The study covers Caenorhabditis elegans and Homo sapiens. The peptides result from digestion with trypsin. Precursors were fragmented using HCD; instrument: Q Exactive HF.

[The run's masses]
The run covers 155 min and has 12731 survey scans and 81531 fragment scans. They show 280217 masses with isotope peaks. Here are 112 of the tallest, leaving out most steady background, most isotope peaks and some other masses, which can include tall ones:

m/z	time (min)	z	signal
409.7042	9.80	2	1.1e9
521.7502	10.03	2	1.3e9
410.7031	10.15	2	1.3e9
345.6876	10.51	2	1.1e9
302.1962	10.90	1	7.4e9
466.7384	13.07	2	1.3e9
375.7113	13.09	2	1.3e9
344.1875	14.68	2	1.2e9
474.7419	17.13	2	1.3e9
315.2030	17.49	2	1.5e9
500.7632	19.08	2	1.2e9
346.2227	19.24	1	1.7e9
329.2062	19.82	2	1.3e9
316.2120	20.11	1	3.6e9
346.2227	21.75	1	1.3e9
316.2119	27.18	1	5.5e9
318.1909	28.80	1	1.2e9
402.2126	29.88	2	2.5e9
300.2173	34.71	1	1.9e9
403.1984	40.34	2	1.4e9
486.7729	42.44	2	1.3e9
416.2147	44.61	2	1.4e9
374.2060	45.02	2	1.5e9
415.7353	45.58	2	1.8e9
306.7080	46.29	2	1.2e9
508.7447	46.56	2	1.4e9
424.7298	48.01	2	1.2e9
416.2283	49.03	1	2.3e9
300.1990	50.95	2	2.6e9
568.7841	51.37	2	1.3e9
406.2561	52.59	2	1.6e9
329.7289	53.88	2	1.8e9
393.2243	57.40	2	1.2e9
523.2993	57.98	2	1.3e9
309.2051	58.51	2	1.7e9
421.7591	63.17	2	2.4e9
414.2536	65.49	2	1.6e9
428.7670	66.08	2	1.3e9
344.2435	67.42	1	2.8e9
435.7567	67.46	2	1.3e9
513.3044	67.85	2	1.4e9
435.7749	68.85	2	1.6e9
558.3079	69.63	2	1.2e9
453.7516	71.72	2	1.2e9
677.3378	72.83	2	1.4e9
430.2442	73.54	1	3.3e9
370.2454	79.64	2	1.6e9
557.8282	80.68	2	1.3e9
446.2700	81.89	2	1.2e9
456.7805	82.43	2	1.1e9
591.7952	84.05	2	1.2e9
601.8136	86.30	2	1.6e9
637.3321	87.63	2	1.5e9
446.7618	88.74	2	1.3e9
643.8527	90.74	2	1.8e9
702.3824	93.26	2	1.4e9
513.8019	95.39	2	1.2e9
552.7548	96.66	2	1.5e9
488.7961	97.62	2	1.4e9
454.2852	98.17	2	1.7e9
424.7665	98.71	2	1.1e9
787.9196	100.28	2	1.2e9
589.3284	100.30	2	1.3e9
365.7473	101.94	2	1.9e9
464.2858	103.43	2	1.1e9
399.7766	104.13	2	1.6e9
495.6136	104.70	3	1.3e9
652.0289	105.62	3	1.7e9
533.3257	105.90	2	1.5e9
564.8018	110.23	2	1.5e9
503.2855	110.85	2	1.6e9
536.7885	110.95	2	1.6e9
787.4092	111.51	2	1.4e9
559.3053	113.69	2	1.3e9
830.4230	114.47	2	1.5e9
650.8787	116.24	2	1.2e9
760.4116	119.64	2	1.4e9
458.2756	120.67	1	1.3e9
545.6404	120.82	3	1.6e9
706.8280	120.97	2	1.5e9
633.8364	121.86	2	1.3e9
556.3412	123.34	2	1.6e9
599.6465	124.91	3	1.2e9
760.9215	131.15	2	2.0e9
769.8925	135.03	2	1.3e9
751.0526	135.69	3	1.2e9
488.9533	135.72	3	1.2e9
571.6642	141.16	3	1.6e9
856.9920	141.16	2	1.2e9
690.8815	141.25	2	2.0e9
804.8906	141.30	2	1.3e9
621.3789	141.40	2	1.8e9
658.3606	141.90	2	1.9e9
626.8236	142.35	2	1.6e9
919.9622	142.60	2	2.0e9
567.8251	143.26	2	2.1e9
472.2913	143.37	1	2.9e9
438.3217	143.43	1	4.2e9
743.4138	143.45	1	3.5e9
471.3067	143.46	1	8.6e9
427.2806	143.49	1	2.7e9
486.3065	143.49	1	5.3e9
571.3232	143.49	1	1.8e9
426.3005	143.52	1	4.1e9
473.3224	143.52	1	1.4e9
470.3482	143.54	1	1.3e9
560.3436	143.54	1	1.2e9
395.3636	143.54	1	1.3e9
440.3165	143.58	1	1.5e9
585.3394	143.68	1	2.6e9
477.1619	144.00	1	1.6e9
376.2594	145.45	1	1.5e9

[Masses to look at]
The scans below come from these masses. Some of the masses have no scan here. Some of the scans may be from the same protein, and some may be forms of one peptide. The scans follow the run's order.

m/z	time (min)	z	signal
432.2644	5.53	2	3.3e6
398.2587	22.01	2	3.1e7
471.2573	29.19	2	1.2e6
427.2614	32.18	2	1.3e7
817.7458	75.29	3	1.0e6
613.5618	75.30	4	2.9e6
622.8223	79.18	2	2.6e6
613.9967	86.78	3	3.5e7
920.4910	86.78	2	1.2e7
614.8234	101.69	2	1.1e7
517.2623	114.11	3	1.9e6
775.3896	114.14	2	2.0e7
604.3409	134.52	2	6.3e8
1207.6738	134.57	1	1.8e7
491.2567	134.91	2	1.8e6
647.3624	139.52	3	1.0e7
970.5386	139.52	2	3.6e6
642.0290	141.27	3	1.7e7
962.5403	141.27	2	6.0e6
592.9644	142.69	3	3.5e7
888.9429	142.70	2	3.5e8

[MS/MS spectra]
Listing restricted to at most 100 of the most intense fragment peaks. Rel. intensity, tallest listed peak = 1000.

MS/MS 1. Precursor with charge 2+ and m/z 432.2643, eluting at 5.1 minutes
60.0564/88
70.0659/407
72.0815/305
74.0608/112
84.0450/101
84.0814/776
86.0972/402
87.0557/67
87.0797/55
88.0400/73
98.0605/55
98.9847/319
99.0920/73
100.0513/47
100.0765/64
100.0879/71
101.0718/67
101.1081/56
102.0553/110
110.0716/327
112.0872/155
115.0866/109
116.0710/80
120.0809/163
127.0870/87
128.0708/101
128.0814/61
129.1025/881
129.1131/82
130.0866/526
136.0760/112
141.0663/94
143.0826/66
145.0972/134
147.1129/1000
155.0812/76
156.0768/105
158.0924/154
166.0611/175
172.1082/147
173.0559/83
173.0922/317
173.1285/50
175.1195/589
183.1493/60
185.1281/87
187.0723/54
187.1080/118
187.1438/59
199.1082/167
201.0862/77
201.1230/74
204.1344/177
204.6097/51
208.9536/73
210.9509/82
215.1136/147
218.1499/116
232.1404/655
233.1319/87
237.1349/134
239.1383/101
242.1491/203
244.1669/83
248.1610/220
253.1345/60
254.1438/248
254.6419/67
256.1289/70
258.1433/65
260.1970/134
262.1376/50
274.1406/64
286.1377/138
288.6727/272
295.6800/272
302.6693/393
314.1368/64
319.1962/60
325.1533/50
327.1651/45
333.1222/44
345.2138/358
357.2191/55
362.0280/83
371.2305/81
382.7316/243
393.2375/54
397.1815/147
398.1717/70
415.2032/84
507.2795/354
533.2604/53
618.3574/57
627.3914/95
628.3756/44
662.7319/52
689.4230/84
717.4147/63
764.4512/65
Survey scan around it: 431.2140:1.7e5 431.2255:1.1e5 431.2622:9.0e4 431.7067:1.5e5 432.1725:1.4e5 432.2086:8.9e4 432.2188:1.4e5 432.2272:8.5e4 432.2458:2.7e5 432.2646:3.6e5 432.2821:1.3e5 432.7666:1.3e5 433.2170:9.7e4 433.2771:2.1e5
Plausible peptides:
- VHRNPLK	very high
Assignments:
mz,ion
70.0659,imm. P
72.0815,imm. V
84.0814,imm. K-NH3
86.0972,imm. L/I
87.0557,imm. N
101.1081,imm. K
110.0716,imm. H
112.0872,imm. R-NH3
129.1025,y1-H2O
129.1131,imm. R
130.0866,y1-NH3
147.1129,y1
237.1349,b2
254.1438,b4²⁺
260.1970,y2
302.6693,b5²⁺
382.7316,y6²⁺
393.2375,b3
507.2795,b4
627.3914,y5
689.4230,a6
717.4147,b6
764.4512,y6

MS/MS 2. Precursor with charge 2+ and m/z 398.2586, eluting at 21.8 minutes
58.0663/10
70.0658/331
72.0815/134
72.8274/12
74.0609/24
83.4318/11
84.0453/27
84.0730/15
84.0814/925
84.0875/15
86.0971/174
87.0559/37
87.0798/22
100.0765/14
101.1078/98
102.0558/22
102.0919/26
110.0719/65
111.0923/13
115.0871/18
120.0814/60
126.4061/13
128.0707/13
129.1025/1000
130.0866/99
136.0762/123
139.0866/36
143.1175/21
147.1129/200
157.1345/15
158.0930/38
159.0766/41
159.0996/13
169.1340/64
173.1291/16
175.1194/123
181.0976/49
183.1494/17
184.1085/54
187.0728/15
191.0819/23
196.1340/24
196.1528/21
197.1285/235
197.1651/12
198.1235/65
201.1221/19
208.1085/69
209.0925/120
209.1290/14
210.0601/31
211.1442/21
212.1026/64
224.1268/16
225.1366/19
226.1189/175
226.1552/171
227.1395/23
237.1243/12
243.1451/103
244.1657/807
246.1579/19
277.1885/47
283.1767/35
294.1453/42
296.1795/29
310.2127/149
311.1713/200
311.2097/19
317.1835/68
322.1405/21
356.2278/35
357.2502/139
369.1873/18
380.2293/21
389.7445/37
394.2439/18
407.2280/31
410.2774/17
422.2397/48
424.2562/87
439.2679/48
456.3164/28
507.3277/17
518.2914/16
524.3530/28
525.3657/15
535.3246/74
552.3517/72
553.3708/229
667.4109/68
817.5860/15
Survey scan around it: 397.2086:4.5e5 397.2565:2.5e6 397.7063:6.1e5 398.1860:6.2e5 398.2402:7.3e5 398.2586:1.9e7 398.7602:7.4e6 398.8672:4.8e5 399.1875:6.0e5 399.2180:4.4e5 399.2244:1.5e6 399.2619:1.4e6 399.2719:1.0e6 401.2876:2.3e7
Plausible peptides:
- KNPVLPK	very high
Assignments:
mz,ion
70.0658,imm. P
72.0815,imm. V
84.0814,imm. K-NH3
86.0971,imm. L/I
87.0559,imm. N
101.1078,a1
129.1025,y1-H2O
130.0866,y1-NH3
147.1129,y1
225.1366,b2-H2O
226.1189,b2-NH3
226.1552,y2-H2O
227.1395,y2-NH3
243.1451,b2
244.1657,y2
277.1885,y5²⁺
310.2127,int(PVL)
311.1713,int(NPV)
357.2502,y3
389.7445,precursor-NH3²⁺
422.2397,b4-NH3
424.2562,int(NPVL)
439.2679,b4
456.3164,y4
524.3530,a5
535.3246,b5-NH3
552.3517,b5
553.3708,y5
667.4109,y6

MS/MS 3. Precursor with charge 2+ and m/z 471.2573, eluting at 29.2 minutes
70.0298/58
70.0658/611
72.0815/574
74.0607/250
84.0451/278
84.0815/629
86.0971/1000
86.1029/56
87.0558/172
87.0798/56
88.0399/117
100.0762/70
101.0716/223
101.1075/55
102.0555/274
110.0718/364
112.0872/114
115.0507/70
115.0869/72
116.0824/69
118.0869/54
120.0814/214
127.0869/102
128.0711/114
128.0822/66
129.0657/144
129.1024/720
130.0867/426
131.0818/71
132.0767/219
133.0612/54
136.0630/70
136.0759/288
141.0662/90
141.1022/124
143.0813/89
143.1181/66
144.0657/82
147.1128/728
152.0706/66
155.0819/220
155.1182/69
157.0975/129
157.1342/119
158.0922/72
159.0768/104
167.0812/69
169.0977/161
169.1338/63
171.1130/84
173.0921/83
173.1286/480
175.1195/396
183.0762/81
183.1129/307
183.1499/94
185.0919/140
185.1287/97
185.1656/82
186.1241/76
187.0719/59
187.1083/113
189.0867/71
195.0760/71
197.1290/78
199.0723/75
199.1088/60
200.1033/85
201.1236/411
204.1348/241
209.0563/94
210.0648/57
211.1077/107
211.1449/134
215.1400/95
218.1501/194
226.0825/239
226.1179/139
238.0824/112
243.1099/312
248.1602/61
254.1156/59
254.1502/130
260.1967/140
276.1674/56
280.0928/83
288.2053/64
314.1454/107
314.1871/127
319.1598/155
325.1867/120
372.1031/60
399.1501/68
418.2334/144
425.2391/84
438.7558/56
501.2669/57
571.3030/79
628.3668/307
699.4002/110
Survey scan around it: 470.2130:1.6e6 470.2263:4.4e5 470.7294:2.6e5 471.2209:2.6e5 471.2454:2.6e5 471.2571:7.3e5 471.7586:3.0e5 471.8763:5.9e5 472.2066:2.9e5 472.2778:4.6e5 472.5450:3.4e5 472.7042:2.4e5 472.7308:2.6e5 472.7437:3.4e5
Plausible peptides:
- NQAPIVDGK	very high
Assignments:
mz,ion
70.0658,imm. P
72.0815,imm. V
84.0451,imm. Q-NH3
84.0815,imm. K-NH3
86.0971,imm. L/I
87.0558,a1
88.0399,imm. D
101.0716,imm. Q
101.1075,imm. K
129.1024,y1-H2O
130.0867,y1-NH3
147.1128,y1
186.1241,y2-H2O
187.1083,y2-NH3
204.1348,y2
226.0825,b2-NH3
243.1099,b2
314.1454,b3
319.1598,y3
418.2334,y4
425.2391,int(PIVD)
628.3668,y6
699.4002,y7

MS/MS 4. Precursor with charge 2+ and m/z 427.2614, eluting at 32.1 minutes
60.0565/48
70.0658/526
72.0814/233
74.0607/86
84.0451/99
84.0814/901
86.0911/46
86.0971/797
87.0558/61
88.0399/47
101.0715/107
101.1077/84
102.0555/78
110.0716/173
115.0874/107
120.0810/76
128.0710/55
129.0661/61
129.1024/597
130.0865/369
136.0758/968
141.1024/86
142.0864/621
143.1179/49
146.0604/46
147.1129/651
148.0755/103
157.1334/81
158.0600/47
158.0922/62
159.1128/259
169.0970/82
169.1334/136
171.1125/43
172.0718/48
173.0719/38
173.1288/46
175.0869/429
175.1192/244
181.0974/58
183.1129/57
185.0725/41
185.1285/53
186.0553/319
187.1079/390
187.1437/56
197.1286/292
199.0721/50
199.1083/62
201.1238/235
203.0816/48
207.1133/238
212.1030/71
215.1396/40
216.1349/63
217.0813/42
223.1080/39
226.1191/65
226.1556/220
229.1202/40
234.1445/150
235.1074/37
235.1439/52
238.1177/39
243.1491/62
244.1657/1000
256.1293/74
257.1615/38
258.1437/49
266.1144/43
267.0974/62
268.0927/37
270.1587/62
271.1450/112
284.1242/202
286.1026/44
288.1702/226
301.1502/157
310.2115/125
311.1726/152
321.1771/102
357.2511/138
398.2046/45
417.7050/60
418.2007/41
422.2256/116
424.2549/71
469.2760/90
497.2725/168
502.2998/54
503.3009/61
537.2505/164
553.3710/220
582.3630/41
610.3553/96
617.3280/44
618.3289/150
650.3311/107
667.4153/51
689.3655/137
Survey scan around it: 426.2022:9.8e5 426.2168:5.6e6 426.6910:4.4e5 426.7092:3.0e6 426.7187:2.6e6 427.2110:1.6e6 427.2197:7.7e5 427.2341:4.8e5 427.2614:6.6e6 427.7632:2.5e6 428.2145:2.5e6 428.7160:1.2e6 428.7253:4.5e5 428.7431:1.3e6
Against scan 2, the neutral mass is about 58.01 Da heavier. The peaks in common include scan 2's y1, y2, y3, y5 and y6. Moved by the same mass: that scan's b2 to 301.1502, b4 to 497.2725, b5 to 610.3553.
Plausible peptides:
- K[Carboxymethyl]NPVLPK	moderate
Assignments:
mz,ion
70.0658,imm. P
72.0814,imm. V
84.0814,imm. K-NH3
86.0971,imm. L/I
87.0558,imm. N
101.1077,imm. K
129.1024,y1-H2O
130.0865,y1-NH3
147.1129,y1
159.1128,a1
226.1556,y2-H2O
244.1657,y2
284.1242,b2-NH3
301.1502,b2
310.2115,int(PVL)
311.1726,int(NPV)
357.2511,y3
398.2046,b3
424.2549,int(NPVL)
469.2760,a4
497.2725,b4
553.3710,y5
582.3630,a5
610.3553,b5
667.4153,y6

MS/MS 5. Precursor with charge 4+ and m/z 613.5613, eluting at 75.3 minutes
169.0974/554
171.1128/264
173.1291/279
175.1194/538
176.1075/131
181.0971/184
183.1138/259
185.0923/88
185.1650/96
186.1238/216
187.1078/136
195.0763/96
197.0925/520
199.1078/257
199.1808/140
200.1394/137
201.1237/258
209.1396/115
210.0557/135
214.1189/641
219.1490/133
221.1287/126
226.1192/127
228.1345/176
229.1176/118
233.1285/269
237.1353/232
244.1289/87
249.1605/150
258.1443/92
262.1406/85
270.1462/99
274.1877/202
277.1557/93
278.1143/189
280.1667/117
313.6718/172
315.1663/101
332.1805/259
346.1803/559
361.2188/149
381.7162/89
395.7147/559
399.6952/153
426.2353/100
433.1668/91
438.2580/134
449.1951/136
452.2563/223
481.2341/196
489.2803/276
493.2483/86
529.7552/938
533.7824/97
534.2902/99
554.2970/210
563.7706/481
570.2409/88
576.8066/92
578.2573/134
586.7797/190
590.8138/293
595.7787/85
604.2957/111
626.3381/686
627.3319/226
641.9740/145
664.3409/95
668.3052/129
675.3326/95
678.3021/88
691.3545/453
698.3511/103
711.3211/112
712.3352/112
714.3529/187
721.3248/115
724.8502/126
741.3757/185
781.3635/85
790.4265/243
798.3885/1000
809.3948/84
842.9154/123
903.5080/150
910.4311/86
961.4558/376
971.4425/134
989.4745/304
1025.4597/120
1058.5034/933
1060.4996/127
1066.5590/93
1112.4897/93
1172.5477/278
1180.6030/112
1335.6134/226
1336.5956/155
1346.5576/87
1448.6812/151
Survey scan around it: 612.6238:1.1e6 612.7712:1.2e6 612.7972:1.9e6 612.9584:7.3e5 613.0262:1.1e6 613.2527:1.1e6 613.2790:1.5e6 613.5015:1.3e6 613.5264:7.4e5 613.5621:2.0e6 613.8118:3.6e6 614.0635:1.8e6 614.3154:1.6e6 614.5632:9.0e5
Plausible peptides:
- VNPTVQQHVIYNPYGDHQSVR	very high
Assignments:
mz,ion
169.0974,int(SV-H2O)
171.1128,int(PT-CO)
173.1291,int(TV-CO)
175.1194,y1
181.0971,int(PT-H2O)
183.1138,int(TV-H2O)
186.1238,a2
187.1078,int(SV)
197.0925,b2-NH3
199.1078,int(PT)
200.1394,int(VQ-CO)
201.1237,int(TV)
209.1396,int(HV-CO)
214.1189,b2
228.1345,int(VQ)
237.1353,int(HV)
249.1605,int(IY-CO)
274.1877,y2
277.1557,int(IY)
278.1143,int(YN)
313.6718,y5²⁺
315.1663,int(QSV)
361.2188,y3
399.6952,y7²⁺
426.2353,int(PTVQ)
481.2341,y8²⁺
489.2803,y4
529.7552,y9²⁺
554.2970,int(PTVQQ)
578.2573,y10-NH3²⁺
586.7797,y10²⁺
626.3381,y5
668.3052,y11²⁺
691.3545,int(PTVQQH)
714.3529,y18³⁺
724.8502,y12²⁺
741.3757,y6
781.3635,y7-NH3
798.3885,y7
842.9154,y14²⁺
961.4558,y8
1058.5034,y9
1172.5477,y10
1335.6134,y11
1448.6812,y12

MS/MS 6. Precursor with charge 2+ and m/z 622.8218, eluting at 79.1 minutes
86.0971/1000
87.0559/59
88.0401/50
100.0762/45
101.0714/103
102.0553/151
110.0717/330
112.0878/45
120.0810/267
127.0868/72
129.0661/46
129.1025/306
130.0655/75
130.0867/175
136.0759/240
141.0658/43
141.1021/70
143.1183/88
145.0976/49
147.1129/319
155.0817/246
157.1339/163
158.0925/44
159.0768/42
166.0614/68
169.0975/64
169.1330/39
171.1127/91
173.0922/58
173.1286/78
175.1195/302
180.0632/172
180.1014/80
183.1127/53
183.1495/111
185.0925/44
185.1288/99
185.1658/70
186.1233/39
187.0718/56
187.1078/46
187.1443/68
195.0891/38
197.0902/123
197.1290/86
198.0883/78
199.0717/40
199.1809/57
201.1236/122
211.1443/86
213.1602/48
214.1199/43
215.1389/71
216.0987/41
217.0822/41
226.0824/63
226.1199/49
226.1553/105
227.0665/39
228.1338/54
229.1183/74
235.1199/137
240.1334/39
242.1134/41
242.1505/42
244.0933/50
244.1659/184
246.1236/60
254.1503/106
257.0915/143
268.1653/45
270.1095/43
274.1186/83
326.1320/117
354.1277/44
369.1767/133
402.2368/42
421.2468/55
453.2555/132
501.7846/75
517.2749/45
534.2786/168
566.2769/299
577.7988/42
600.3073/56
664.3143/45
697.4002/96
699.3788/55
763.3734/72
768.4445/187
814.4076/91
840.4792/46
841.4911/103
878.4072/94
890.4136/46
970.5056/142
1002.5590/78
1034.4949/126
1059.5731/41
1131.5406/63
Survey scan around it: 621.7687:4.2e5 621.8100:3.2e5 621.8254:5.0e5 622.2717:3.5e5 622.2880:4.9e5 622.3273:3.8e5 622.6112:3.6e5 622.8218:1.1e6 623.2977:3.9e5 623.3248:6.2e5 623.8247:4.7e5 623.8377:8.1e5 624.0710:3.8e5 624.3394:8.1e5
Plausible peptides:
- IPGVDVM[Oxidation]NVER	high
Assignments:
mz,ion
86.0971,imm. L/I
87.0559,imm. N
88.0401,imm. D
102.0553,imm. E
112.0878,imm. R-NH3
158.0925,y1-NH3
175.1195,y1
183.1495,a2
211.1443,b2
254.1503,int(PGV)
268.1653,b3
369.1767,int(PGVD)
517.2749,y4
534.2786,y10-CH4SO²⁺
566.2769,y10²⁺
600.3073,y5-CH4SO
664.3143,y5
699.3788,y6-CH4SO
763.3734,y6
814.4076,y7-CH4SO
878.4072,y7
1034.4949,y9
1131.5406,y10

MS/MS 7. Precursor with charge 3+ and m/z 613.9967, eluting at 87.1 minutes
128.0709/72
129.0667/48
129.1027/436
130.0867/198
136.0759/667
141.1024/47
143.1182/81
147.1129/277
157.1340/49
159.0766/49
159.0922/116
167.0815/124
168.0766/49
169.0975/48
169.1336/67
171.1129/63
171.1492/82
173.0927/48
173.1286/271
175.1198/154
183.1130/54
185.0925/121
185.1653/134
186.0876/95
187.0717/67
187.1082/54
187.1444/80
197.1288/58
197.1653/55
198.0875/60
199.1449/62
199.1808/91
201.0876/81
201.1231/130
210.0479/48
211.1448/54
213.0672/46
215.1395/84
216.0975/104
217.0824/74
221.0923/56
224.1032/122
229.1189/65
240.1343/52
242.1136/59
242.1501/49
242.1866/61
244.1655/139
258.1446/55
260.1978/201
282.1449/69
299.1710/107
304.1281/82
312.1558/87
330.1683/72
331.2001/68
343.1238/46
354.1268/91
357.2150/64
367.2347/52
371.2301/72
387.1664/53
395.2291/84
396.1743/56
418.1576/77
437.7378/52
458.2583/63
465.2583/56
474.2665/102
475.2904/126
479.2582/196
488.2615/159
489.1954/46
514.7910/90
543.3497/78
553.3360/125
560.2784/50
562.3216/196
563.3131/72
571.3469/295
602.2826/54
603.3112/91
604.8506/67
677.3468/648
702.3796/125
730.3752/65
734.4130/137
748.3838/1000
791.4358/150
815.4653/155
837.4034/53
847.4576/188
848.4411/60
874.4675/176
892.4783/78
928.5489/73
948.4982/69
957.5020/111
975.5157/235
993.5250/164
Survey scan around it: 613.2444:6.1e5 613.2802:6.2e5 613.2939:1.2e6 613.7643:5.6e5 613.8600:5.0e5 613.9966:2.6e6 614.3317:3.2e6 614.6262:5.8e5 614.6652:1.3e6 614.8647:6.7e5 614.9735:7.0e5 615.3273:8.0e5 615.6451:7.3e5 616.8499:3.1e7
Plausible peptides:
- KLDTIYGTTVAN[Deamidated]SSQLK	very high
Assignments:
mz,ion
129.1027,y1-H2O
130.0867,y1-NH3
136.0759,imm. Y
143.1182,int(VA-CO)
147.1129,y1
159.0766,int(GT)
171.1129,int(VA)
173.1286,int(TV-CO)
183.1130,int(TV-H2O)
187.0717,int(AN[Deamidated])
187.1444,int(TI-CO)
197.1288,int(TI-H2O)
198.0875,int(SQ-H2O)
201.1231,int(TV)
215.1395,int(TI)
216.0975,int(SQ)
217.0824,int(DT)
221.0923,int(YG)
229.1189,int(LD)
242.1501,int(QL)
242.1866,b2
260.1978,y2
330.1683,y6-H2O²⁺
357.2150,b3
371.2301,y3-NH3
418.1576,int(N[Deamidated]SSQ)
437.7378,b8-H2O²⁺
458.2583,b4
475.2904,y4
488.2615,b9-H2O²⁺
543.3497,a5
553.3360,b5-H2O
562.3216,y5
571.3469,b5
677.3468,y6
730.3752,y7-H2O
734.4130,b6
748.3838,y7
791.4358,b7
847.4576,y8
874.4675,b8-H2O
892.4783,b8
948.4982,y9
975.5157,b9-H2O
993.5250,b9

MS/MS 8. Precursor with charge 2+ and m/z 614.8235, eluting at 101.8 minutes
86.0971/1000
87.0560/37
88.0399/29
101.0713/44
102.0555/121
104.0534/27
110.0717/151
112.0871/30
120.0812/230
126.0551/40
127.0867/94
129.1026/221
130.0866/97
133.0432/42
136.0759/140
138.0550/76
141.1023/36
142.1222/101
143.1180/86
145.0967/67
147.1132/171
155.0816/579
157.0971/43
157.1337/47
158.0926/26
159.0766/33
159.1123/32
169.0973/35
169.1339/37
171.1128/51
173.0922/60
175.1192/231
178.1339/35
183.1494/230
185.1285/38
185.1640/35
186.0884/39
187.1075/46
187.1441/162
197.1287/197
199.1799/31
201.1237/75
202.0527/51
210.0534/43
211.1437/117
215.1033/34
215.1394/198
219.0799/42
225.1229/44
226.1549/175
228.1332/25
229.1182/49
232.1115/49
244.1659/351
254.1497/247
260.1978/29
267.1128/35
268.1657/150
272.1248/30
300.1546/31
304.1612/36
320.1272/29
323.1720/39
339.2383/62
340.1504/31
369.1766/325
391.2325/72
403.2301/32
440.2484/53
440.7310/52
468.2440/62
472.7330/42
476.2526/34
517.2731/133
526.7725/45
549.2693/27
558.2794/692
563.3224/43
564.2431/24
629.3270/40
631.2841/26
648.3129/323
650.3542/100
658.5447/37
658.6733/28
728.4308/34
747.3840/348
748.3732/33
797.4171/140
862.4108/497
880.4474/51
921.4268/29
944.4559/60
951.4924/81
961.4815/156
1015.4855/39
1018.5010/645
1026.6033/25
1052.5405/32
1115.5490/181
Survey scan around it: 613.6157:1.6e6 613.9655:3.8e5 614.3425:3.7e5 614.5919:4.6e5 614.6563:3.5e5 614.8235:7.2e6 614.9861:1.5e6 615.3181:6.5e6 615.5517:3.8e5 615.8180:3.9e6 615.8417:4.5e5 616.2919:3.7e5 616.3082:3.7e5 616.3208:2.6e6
Against scan 6, the neutral mass is about 16.00 Da lighter. Recurring here: that scan's b2, b3, y1 and y4. Moved by the same mass: scan 6's y5 to 648.3129, y6 to 747.3840, y7 to 862.4108, y9 to 1018.5010, y10 to 1115.5490.
Plausible peptides:
- IPGVDVMNVER	very high
Assignments:
mz,ion
86.0971,imm. L/I
87.0560,imm. N
88.0399,imm. D
102.0555,imm. E
104.0534,imm. M
112.0871,imm. R-NH3
127.0867,int(PG-CO)
129.1026,int(GV-CO)
155.0816,int(PG)
157.0971,int(GV)
158.0926,y1-NH3
175.1192,y1
183.1494,a2
187.1075,int(VD-CO)
201.1237,int(VE-CO)
211.1437,b2
215.1033,int(VD)
229.1182,int(VE)
254.1497,int(PGV)
268.1657,b3
272.1248,int(GVD)
304.1612,y2
369.1766,int(PGVD)
403.2301,y3
468.2440,int(PGVDV)
472.7330,y8-NH3²⁺
517.2731,y4
549.2693,y10-H2O²⁺
558.2794,y10²⁺
563.3224,b6-H2O
631.2841,y5-NH3
648.3129,y5
747.3840,y6
862.4108,y7
944.4559,y8-NH3
961.4815,y8
1018.5010,y9
1115.5490,y10

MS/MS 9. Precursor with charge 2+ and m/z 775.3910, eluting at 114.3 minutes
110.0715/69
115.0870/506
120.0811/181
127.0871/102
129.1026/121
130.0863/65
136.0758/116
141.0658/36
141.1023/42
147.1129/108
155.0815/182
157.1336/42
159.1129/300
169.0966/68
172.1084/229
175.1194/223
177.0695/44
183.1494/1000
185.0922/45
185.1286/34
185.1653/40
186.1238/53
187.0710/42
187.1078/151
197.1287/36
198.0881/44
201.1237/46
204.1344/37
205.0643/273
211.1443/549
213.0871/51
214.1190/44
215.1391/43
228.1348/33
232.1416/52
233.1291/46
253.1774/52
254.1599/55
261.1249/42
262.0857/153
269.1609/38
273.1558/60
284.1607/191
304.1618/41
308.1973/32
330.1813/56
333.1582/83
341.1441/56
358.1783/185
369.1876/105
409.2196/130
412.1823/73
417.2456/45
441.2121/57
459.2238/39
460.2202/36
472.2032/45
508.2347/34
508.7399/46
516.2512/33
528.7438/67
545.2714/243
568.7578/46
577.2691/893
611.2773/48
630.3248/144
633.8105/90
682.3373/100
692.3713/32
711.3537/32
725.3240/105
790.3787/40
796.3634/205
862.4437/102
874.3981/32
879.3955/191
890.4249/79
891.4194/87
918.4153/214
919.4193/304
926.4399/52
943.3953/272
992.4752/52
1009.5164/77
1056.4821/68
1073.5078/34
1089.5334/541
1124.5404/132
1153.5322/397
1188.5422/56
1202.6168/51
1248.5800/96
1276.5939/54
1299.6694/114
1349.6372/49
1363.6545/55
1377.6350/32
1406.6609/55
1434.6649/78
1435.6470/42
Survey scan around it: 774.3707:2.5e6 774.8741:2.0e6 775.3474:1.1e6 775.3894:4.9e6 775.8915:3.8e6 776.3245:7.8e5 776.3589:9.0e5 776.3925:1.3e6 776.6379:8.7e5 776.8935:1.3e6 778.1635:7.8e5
Plausible peptides:
- SVPLPIM[Oxidation]ANSDFSR	very high
Assignments:
mz,ion
120.0811,imm. F
159.1129,a2
169.0966,b2-H2O
175.1194,y1
187.1078,b2
284.1607,b3
308.1973,int(PLP)
358.1783,int(PIM[Oxidation])
409.2196,y3
472.2032,y8²⁺
528.7438,y9²⁺
545.2714,y10-CH4SO²⁺
568.7578,y10-NH3²⁺
577.2691,y10²⁺
611.2773,y5
633.8105,y11²⁺
682.3373,y12²⁺
725.3240,y6
796.3634,y7
879.3955,y8-CH4SO
943.3953,y8
992.4752,y9-CH4SO
1056.4821,y9
1089.5334,y10-CH4SO
1124.5404,b11-NH3
1153.5322,y10
1202.6168,y11-CH4SO
1299.6694,y12-CH4SO

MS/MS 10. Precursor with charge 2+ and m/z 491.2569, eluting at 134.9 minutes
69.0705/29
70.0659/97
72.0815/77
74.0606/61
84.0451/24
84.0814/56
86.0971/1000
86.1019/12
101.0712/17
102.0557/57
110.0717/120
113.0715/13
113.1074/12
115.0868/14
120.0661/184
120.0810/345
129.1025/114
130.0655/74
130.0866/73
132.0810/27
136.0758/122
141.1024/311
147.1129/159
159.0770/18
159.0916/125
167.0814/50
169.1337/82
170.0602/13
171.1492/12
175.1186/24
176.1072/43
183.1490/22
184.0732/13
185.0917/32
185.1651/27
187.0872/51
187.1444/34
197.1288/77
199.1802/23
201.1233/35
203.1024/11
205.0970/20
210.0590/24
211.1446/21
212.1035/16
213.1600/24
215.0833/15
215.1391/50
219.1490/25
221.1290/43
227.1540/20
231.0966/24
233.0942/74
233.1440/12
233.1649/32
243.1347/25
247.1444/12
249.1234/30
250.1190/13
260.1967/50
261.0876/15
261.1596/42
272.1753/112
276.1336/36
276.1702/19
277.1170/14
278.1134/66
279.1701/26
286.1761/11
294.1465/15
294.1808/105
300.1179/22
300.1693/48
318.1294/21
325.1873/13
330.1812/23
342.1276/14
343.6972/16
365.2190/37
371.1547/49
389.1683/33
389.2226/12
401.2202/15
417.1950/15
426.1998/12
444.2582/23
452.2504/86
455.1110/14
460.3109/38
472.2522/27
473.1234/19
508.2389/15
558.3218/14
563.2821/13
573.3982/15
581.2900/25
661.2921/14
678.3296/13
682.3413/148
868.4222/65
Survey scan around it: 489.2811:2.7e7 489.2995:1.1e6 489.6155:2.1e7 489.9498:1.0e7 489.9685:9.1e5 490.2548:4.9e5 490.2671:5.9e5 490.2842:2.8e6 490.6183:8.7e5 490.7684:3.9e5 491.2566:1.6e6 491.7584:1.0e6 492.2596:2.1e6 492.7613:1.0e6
Plausible peptides:
- IWTESAFK	very high
Assignments:
mz,ion
74.0606,imm. T
84.0451,imm. E-H2O
84.0814,imm. K-NH3
86.0971,imm. L/I
102.0557,imm. E
120.0810,imm. F
129.1025,y1-H2O
130.0866,y1-NH3
147.1129,y1
159.0770,int(SA)
159.0916,imm. W
203.1024,int(TE-CO)
231.0966,int(TE)
272.1753,a2
276.1702,y2-H2O
294.1808,y2
300.1179,int(TES-H2O)
300.1693,b2
318.1294,int(TES)
365.2190,y3
389.1683,int(TESA)
401.2202,b3
426.1998,y7-NH3²⁺
452.2504,y4
563.2821,y5-H2O
581.2900,y5
682.3413,y6
868.4222,y7

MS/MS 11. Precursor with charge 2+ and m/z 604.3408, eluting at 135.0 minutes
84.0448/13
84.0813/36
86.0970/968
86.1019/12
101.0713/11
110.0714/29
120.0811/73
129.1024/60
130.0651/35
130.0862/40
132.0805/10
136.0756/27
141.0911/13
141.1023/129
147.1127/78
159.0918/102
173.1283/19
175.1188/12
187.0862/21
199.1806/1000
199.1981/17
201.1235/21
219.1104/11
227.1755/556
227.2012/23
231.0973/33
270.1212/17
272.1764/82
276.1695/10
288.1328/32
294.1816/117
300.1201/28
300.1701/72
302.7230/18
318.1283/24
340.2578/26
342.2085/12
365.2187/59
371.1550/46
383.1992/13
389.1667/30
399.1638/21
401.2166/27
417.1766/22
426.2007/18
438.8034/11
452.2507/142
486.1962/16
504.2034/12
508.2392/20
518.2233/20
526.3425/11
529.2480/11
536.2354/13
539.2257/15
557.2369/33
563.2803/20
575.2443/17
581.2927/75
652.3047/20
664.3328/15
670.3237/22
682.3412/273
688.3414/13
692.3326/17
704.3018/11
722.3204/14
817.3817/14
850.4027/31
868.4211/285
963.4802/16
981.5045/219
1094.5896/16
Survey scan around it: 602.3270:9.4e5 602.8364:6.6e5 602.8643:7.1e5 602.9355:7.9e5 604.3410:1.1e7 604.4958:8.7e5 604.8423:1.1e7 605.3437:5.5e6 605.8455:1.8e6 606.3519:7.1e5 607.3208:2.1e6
Against scan 10, the neutral mass is about 226.17 Da heavier. Shared peaks include scan 10's y1, y2, y3, y4, y5, y6 and y7. Moved by the same mass: scan 10's b2 to 526.3425 (b4 here).
Plausible peptides:
- LIIWTESAFK	very high
Assignments:
mz,ion
84.0448,imm. E-H2O
84.0813,imm. K-NH3
86.0970,imm. L/I
120.0811,imm. F
129.1024,y1-H2O
130.0862,y1-NH3
147.1127,y1
159.0918,imm. W
199.1806,a2
227.1755,b2
231.0973,int(TE)
272.1764,int(IW-CO)
276.1695,y2-H2O
288.1328,int(WT)
294.1816,y2
300.1201,int(TES-H2O)
300.1701,int(IW)
318.1283,int(TES)
340.2578,b3
365.2187,y3
389.1667,int(TESA)
399.1638,int(WTE-H2O)
401.2166,int(IWT)
417.1766,int(WTE)
426.2007,y7-NH3²⁺
452.2507,y4
526.3425,b4
563.2803,y5-H2O
581.2927,y5
664.3328,y6-H2O
682.3412,y6
850.4027,y7-H2O
868.4211,y7
981.5045,y8
1094.5896,y9

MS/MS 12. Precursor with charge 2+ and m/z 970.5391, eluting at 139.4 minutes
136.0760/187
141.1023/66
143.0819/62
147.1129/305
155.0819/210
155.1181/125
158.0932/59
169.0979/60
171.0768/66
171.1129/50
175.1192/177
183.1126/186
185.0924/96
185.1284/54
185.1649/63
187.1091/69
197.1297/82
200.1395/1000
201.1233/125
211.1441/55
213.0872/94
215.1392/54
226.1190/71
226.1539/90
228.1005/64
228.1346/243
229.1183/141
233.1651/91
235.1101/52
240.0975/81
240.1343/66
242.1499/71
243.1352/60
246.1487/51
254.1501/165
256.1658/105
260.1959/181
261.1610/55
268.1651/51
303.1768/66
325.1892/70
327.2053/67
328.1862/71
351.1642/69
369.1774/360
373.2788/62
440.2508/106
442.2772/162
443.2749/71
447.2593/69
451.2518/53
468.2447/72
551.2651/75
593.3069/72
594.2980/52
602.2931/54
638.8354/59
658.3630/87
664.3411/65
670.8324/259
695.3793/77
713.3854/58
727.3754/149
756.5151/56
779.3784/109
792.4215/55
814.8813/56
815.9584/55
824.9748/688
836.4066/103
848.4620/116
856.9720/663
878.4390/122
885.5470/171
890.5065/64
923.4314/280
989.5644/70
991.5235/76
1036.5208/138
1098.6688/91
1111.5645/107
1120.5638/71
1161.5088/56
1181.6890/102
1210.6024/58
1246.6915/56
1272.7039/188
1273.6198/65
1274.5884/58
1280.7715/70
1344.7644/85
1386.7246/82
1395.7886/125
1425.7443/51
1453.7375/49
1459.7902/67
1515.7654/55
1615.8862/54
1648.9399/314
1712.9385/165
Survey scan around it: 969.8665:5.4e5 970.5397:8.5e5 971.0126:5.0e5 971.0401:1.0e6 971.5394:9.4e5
Plausible peptides:
- NIPGVDVM[Oxidation]NVERLNLLK	very high
Assignments:
mz,ion
147.1129,y1
200.1395,a2
228.1346,b2
254.1501,int(PGV)
260.1959,y2
268.1651,int(IPG)
325.1892,b3
369.1774,int(PGVD)
373.2788,y3
468.2447,int(PGVDV)
670.8324,b12²⁺
695.3793,b7
727.3754,b13²⁺
756.5151,y6
824.9748,y15-CH4SO²⁺
848.4620,y15-NH3²⁺
856.9720,y15²⁺
885.5470,y7
991.5235,b10-CH4SO
1098.6688,y9
1120.5638,b11-CH4SO
1280.7715,y11-CH4SO
1344.7644,y11
1395.7886,y12-CH4SO
1425.7443,a13
1453.7375,b13
1459.7902,y12
1615.8862,y14
1648.9399,y15-CH4SO
1712.9385,y15

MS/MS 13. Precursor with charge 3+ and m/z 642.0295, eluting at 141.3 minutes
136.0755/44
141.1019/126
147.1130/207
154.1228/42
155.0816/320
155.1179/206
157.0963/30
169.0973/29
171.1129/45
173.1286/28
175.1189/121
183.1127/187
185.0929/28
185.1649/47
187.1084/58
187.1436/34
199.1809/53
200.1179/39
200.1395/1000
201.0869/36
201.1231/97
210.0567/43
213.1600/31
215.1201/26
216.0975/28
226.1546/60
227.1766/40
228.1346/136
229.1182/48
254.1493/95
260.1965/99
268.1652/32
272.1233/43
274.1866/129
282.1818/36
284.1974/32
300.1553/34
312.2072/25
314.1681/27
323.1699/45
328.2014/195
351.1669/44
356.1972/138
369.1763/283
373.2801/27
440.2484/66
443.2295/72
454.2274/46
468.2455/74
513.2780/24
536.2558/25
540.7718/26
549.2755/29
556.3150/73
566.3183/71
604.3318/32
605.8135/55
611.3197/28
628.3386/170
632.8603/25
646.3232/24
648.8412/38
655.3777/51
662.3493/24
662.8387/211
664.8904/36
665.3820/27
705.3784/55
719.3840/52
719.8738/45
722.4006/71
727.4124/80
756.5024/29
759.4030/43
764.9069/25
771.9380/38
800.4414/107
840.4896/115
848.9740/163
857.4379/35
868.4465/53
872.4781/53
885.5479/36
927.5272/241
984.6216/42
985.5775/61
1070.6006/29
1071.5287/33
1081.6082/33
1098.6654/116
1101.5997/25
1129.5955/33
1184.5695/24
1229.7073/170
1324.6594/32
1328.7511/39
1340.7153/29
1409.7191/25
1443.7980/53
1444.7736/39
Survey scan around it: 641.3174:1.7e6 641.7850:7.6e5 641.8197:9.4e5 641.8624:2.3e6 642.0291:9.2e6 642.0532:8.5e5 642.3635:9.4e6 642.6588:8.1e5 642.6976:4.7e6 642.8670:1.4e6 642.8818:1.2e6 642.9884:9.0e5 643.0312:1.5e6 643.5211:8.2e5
Against scan 12, this peptide measures about 16.00 Da lighter. Shared peaks include that scan's b2, y1, y2, y3, y6, y7 and y9. Moved by the same mass, divided by the ion's charge: that scan's b12²⁺ to 662.8387, b13²⁺ to 719.3840, y11 to 1328.7511, y12 to 1443.7980, y15²⁺ to 848.9740.
Plausible peptides:
- NIPGVDVMNVERLNLLK	very high
Assignments:
mz,ion
147.1130,y1
187.1436,y3²⁺
200.1395,a2
228.1346,b2
254.1493,int(PGV)
260.1965,y2
268.1652,int(IPG)
272.1233,int(GVD)
314.1681,int(VDV)
369.1763,int(PGVD)
373.2801,y3
468.2455,int(PGVDV)
513.2780,int(ERLN)
566.3183,y15³⁺
662.8387,b12²⁺
664.8904,y11²⁺
719.3840,b13²⁺
722.4006,y12²⁺
756.5024,y6
771.9380,y13²⁺
800.4414,y14²⁺
848.9740,y15²⁺
885.5479,y7
984.6216,y8
1098.6654,y9
1229.7073,y10
1324.6594,b12
1328.7511,y11
1443.7980,y12

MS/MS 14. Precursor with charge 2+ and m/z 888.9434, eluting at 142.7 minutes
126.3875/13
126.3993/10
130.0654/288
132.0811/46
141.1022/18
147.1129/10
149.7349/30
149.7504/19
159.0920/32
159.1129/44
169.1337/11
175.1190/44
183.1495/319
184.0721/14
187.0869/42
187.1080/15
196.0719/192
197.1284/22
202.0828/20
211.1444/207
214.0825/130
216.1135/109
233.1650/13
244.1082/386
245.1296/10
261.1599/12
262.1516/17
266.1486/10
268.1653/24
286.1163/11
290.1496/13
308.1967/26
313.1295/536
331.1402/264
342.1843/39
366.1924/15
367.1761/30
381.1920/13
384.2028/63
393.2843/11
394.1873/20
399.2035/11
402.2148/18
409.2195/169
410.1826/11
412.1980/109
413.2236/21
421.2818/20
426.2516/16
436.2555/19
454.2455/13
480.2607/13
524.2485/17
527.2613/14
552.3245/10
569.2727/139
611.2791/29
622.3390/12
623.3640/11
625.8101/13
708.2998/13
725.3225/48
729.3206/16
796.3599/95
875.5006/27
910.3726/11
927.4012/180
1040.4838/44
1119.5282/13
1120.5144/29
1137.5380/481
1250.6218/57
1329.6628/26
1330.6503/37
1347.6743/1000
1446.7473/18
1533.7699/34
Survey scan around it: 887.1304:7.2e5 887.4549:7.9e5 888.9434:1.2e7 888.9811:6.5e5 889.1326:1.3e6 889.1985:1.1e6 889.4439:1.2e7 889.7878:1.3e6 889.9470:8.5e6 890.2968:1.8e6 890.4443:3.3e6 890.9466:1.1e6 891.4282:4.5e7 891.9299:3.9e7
Relative to scan 9, this peptide measures about 227.10 Da heavier. Shared peaks include that scan's y1, y3, y5, y6 and y7.
Plausible peptides:
- GWSVPLPIMANSDFSR	very high
Assignments:
mz,ion
159.0920,imm. W
159.1129,int(SV-CO)
169.1337,int(VP-CO)
175.1190,y1
183.1495,int(PL-CO)
184.0721,int(NS-H2O)
187.1080,int(SV)
197.1284,int(VP)
202.0828,int(NS)
211.1444,int(PL)
216.1135,a2
244.1082,b2
262.1516,y2
308.1967,int(PLP)
313.1295,b3-H2O
331.1402,b3
342.1843,int(PIM)
409.2195,y3
412.1980,b4-H2O
413.2236,int(PIMA)
421.2818,int(PLPI)
524.2485,y4
527.2613,b5
552.3245,int(PLPIM)
569.2727,y10²⁺
611.2791,y5
622.3390,b6-H2O
623.3640,int(PLPIMA)
625.8101,y11²⁺
708.2998,y6-NH3
725.3225,y6
796.3599,y7
910.3726,y8-NH3
927.4012,y8
1040.4838,y9
1119.5282,y10-H2O
1120.5144,y10-NH3
1137.5380,y10
1250.6218,y11
1329.6628,y12-H2O
1330.6503,y12-NH3
1347.6743,y12
1446.7473,y13
1533.7699,y14

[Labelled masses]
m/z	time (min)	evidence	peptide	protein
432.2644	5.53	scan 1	VHRNPLK	rpl-4
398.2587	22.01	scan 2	KNPVLPK	rpl-4
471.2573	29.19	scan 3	NQAPIVDGK	nud-1
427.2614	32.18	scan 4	K[Carboxymethyl]NPVLPK (uncertain)	rpl-4, if the peptide is right
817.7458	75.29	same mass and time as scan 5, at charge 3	VNPTVQQHVIYNPYGDHQSVR	hpo-34
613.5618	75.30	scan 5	VNPTVQQHVIYNPYGDHQSVR	hpo-34
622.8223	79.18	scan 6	IPGVDVM[Oxidation]NVER	rpl-4
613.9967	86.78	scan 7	KLDTIYGTTVAN[Deamidated]SSQLK	rpl-4
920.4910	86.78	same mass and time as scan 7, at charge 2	KLDTIYGTTVAN[Deamidated]SSQLK	rpl-4
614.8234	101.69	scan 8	IPGVDVMNVER	rpl-4
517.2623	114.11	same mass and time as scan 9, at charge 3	SVPLPIM[Oxidation]ANSDFSR	rpl-4
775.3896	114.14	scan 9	SVPLPIM[Oxidation]ANSDFSR	rpl-4
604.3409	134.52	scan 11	LIIWTESAFK	rpl-4
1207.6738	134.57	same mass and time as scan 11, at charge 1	LIIWTESAFK	rpl-4
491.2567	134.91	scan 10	IWTESAFK	rpl-4
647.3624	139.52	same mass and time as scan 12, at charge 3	NIPGVDVM[Oxidation]NVERLNLLK	rpl-4
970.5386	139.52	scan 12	NIPGVDVM[Oxidation]NVERLNLLK	rpl-4
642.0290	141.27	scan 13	NIPGVDVMNVERLNLLK	rpl-4
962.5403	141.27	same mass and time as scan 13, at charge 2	NIPGVDVMNVERLNLLK	rpl-4
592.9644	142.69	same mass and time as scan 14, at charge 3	GWSVPLPIMANSDFSR	rpl-4
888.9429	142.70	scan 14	GWSVPLPIMANSDFSR	rpl-4

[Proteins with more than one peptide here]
- Scans 1, 2, 6, 7, 8, 9, 10, 11, 12, 13 and 14: 9 peptides of Large ribosomal subunit protein uL4 (rpl-4, O02056). These scans cover residues 222-238, 248-274, 276-291 and 307-320 of its 345 residues. Scan 4 may belong here too.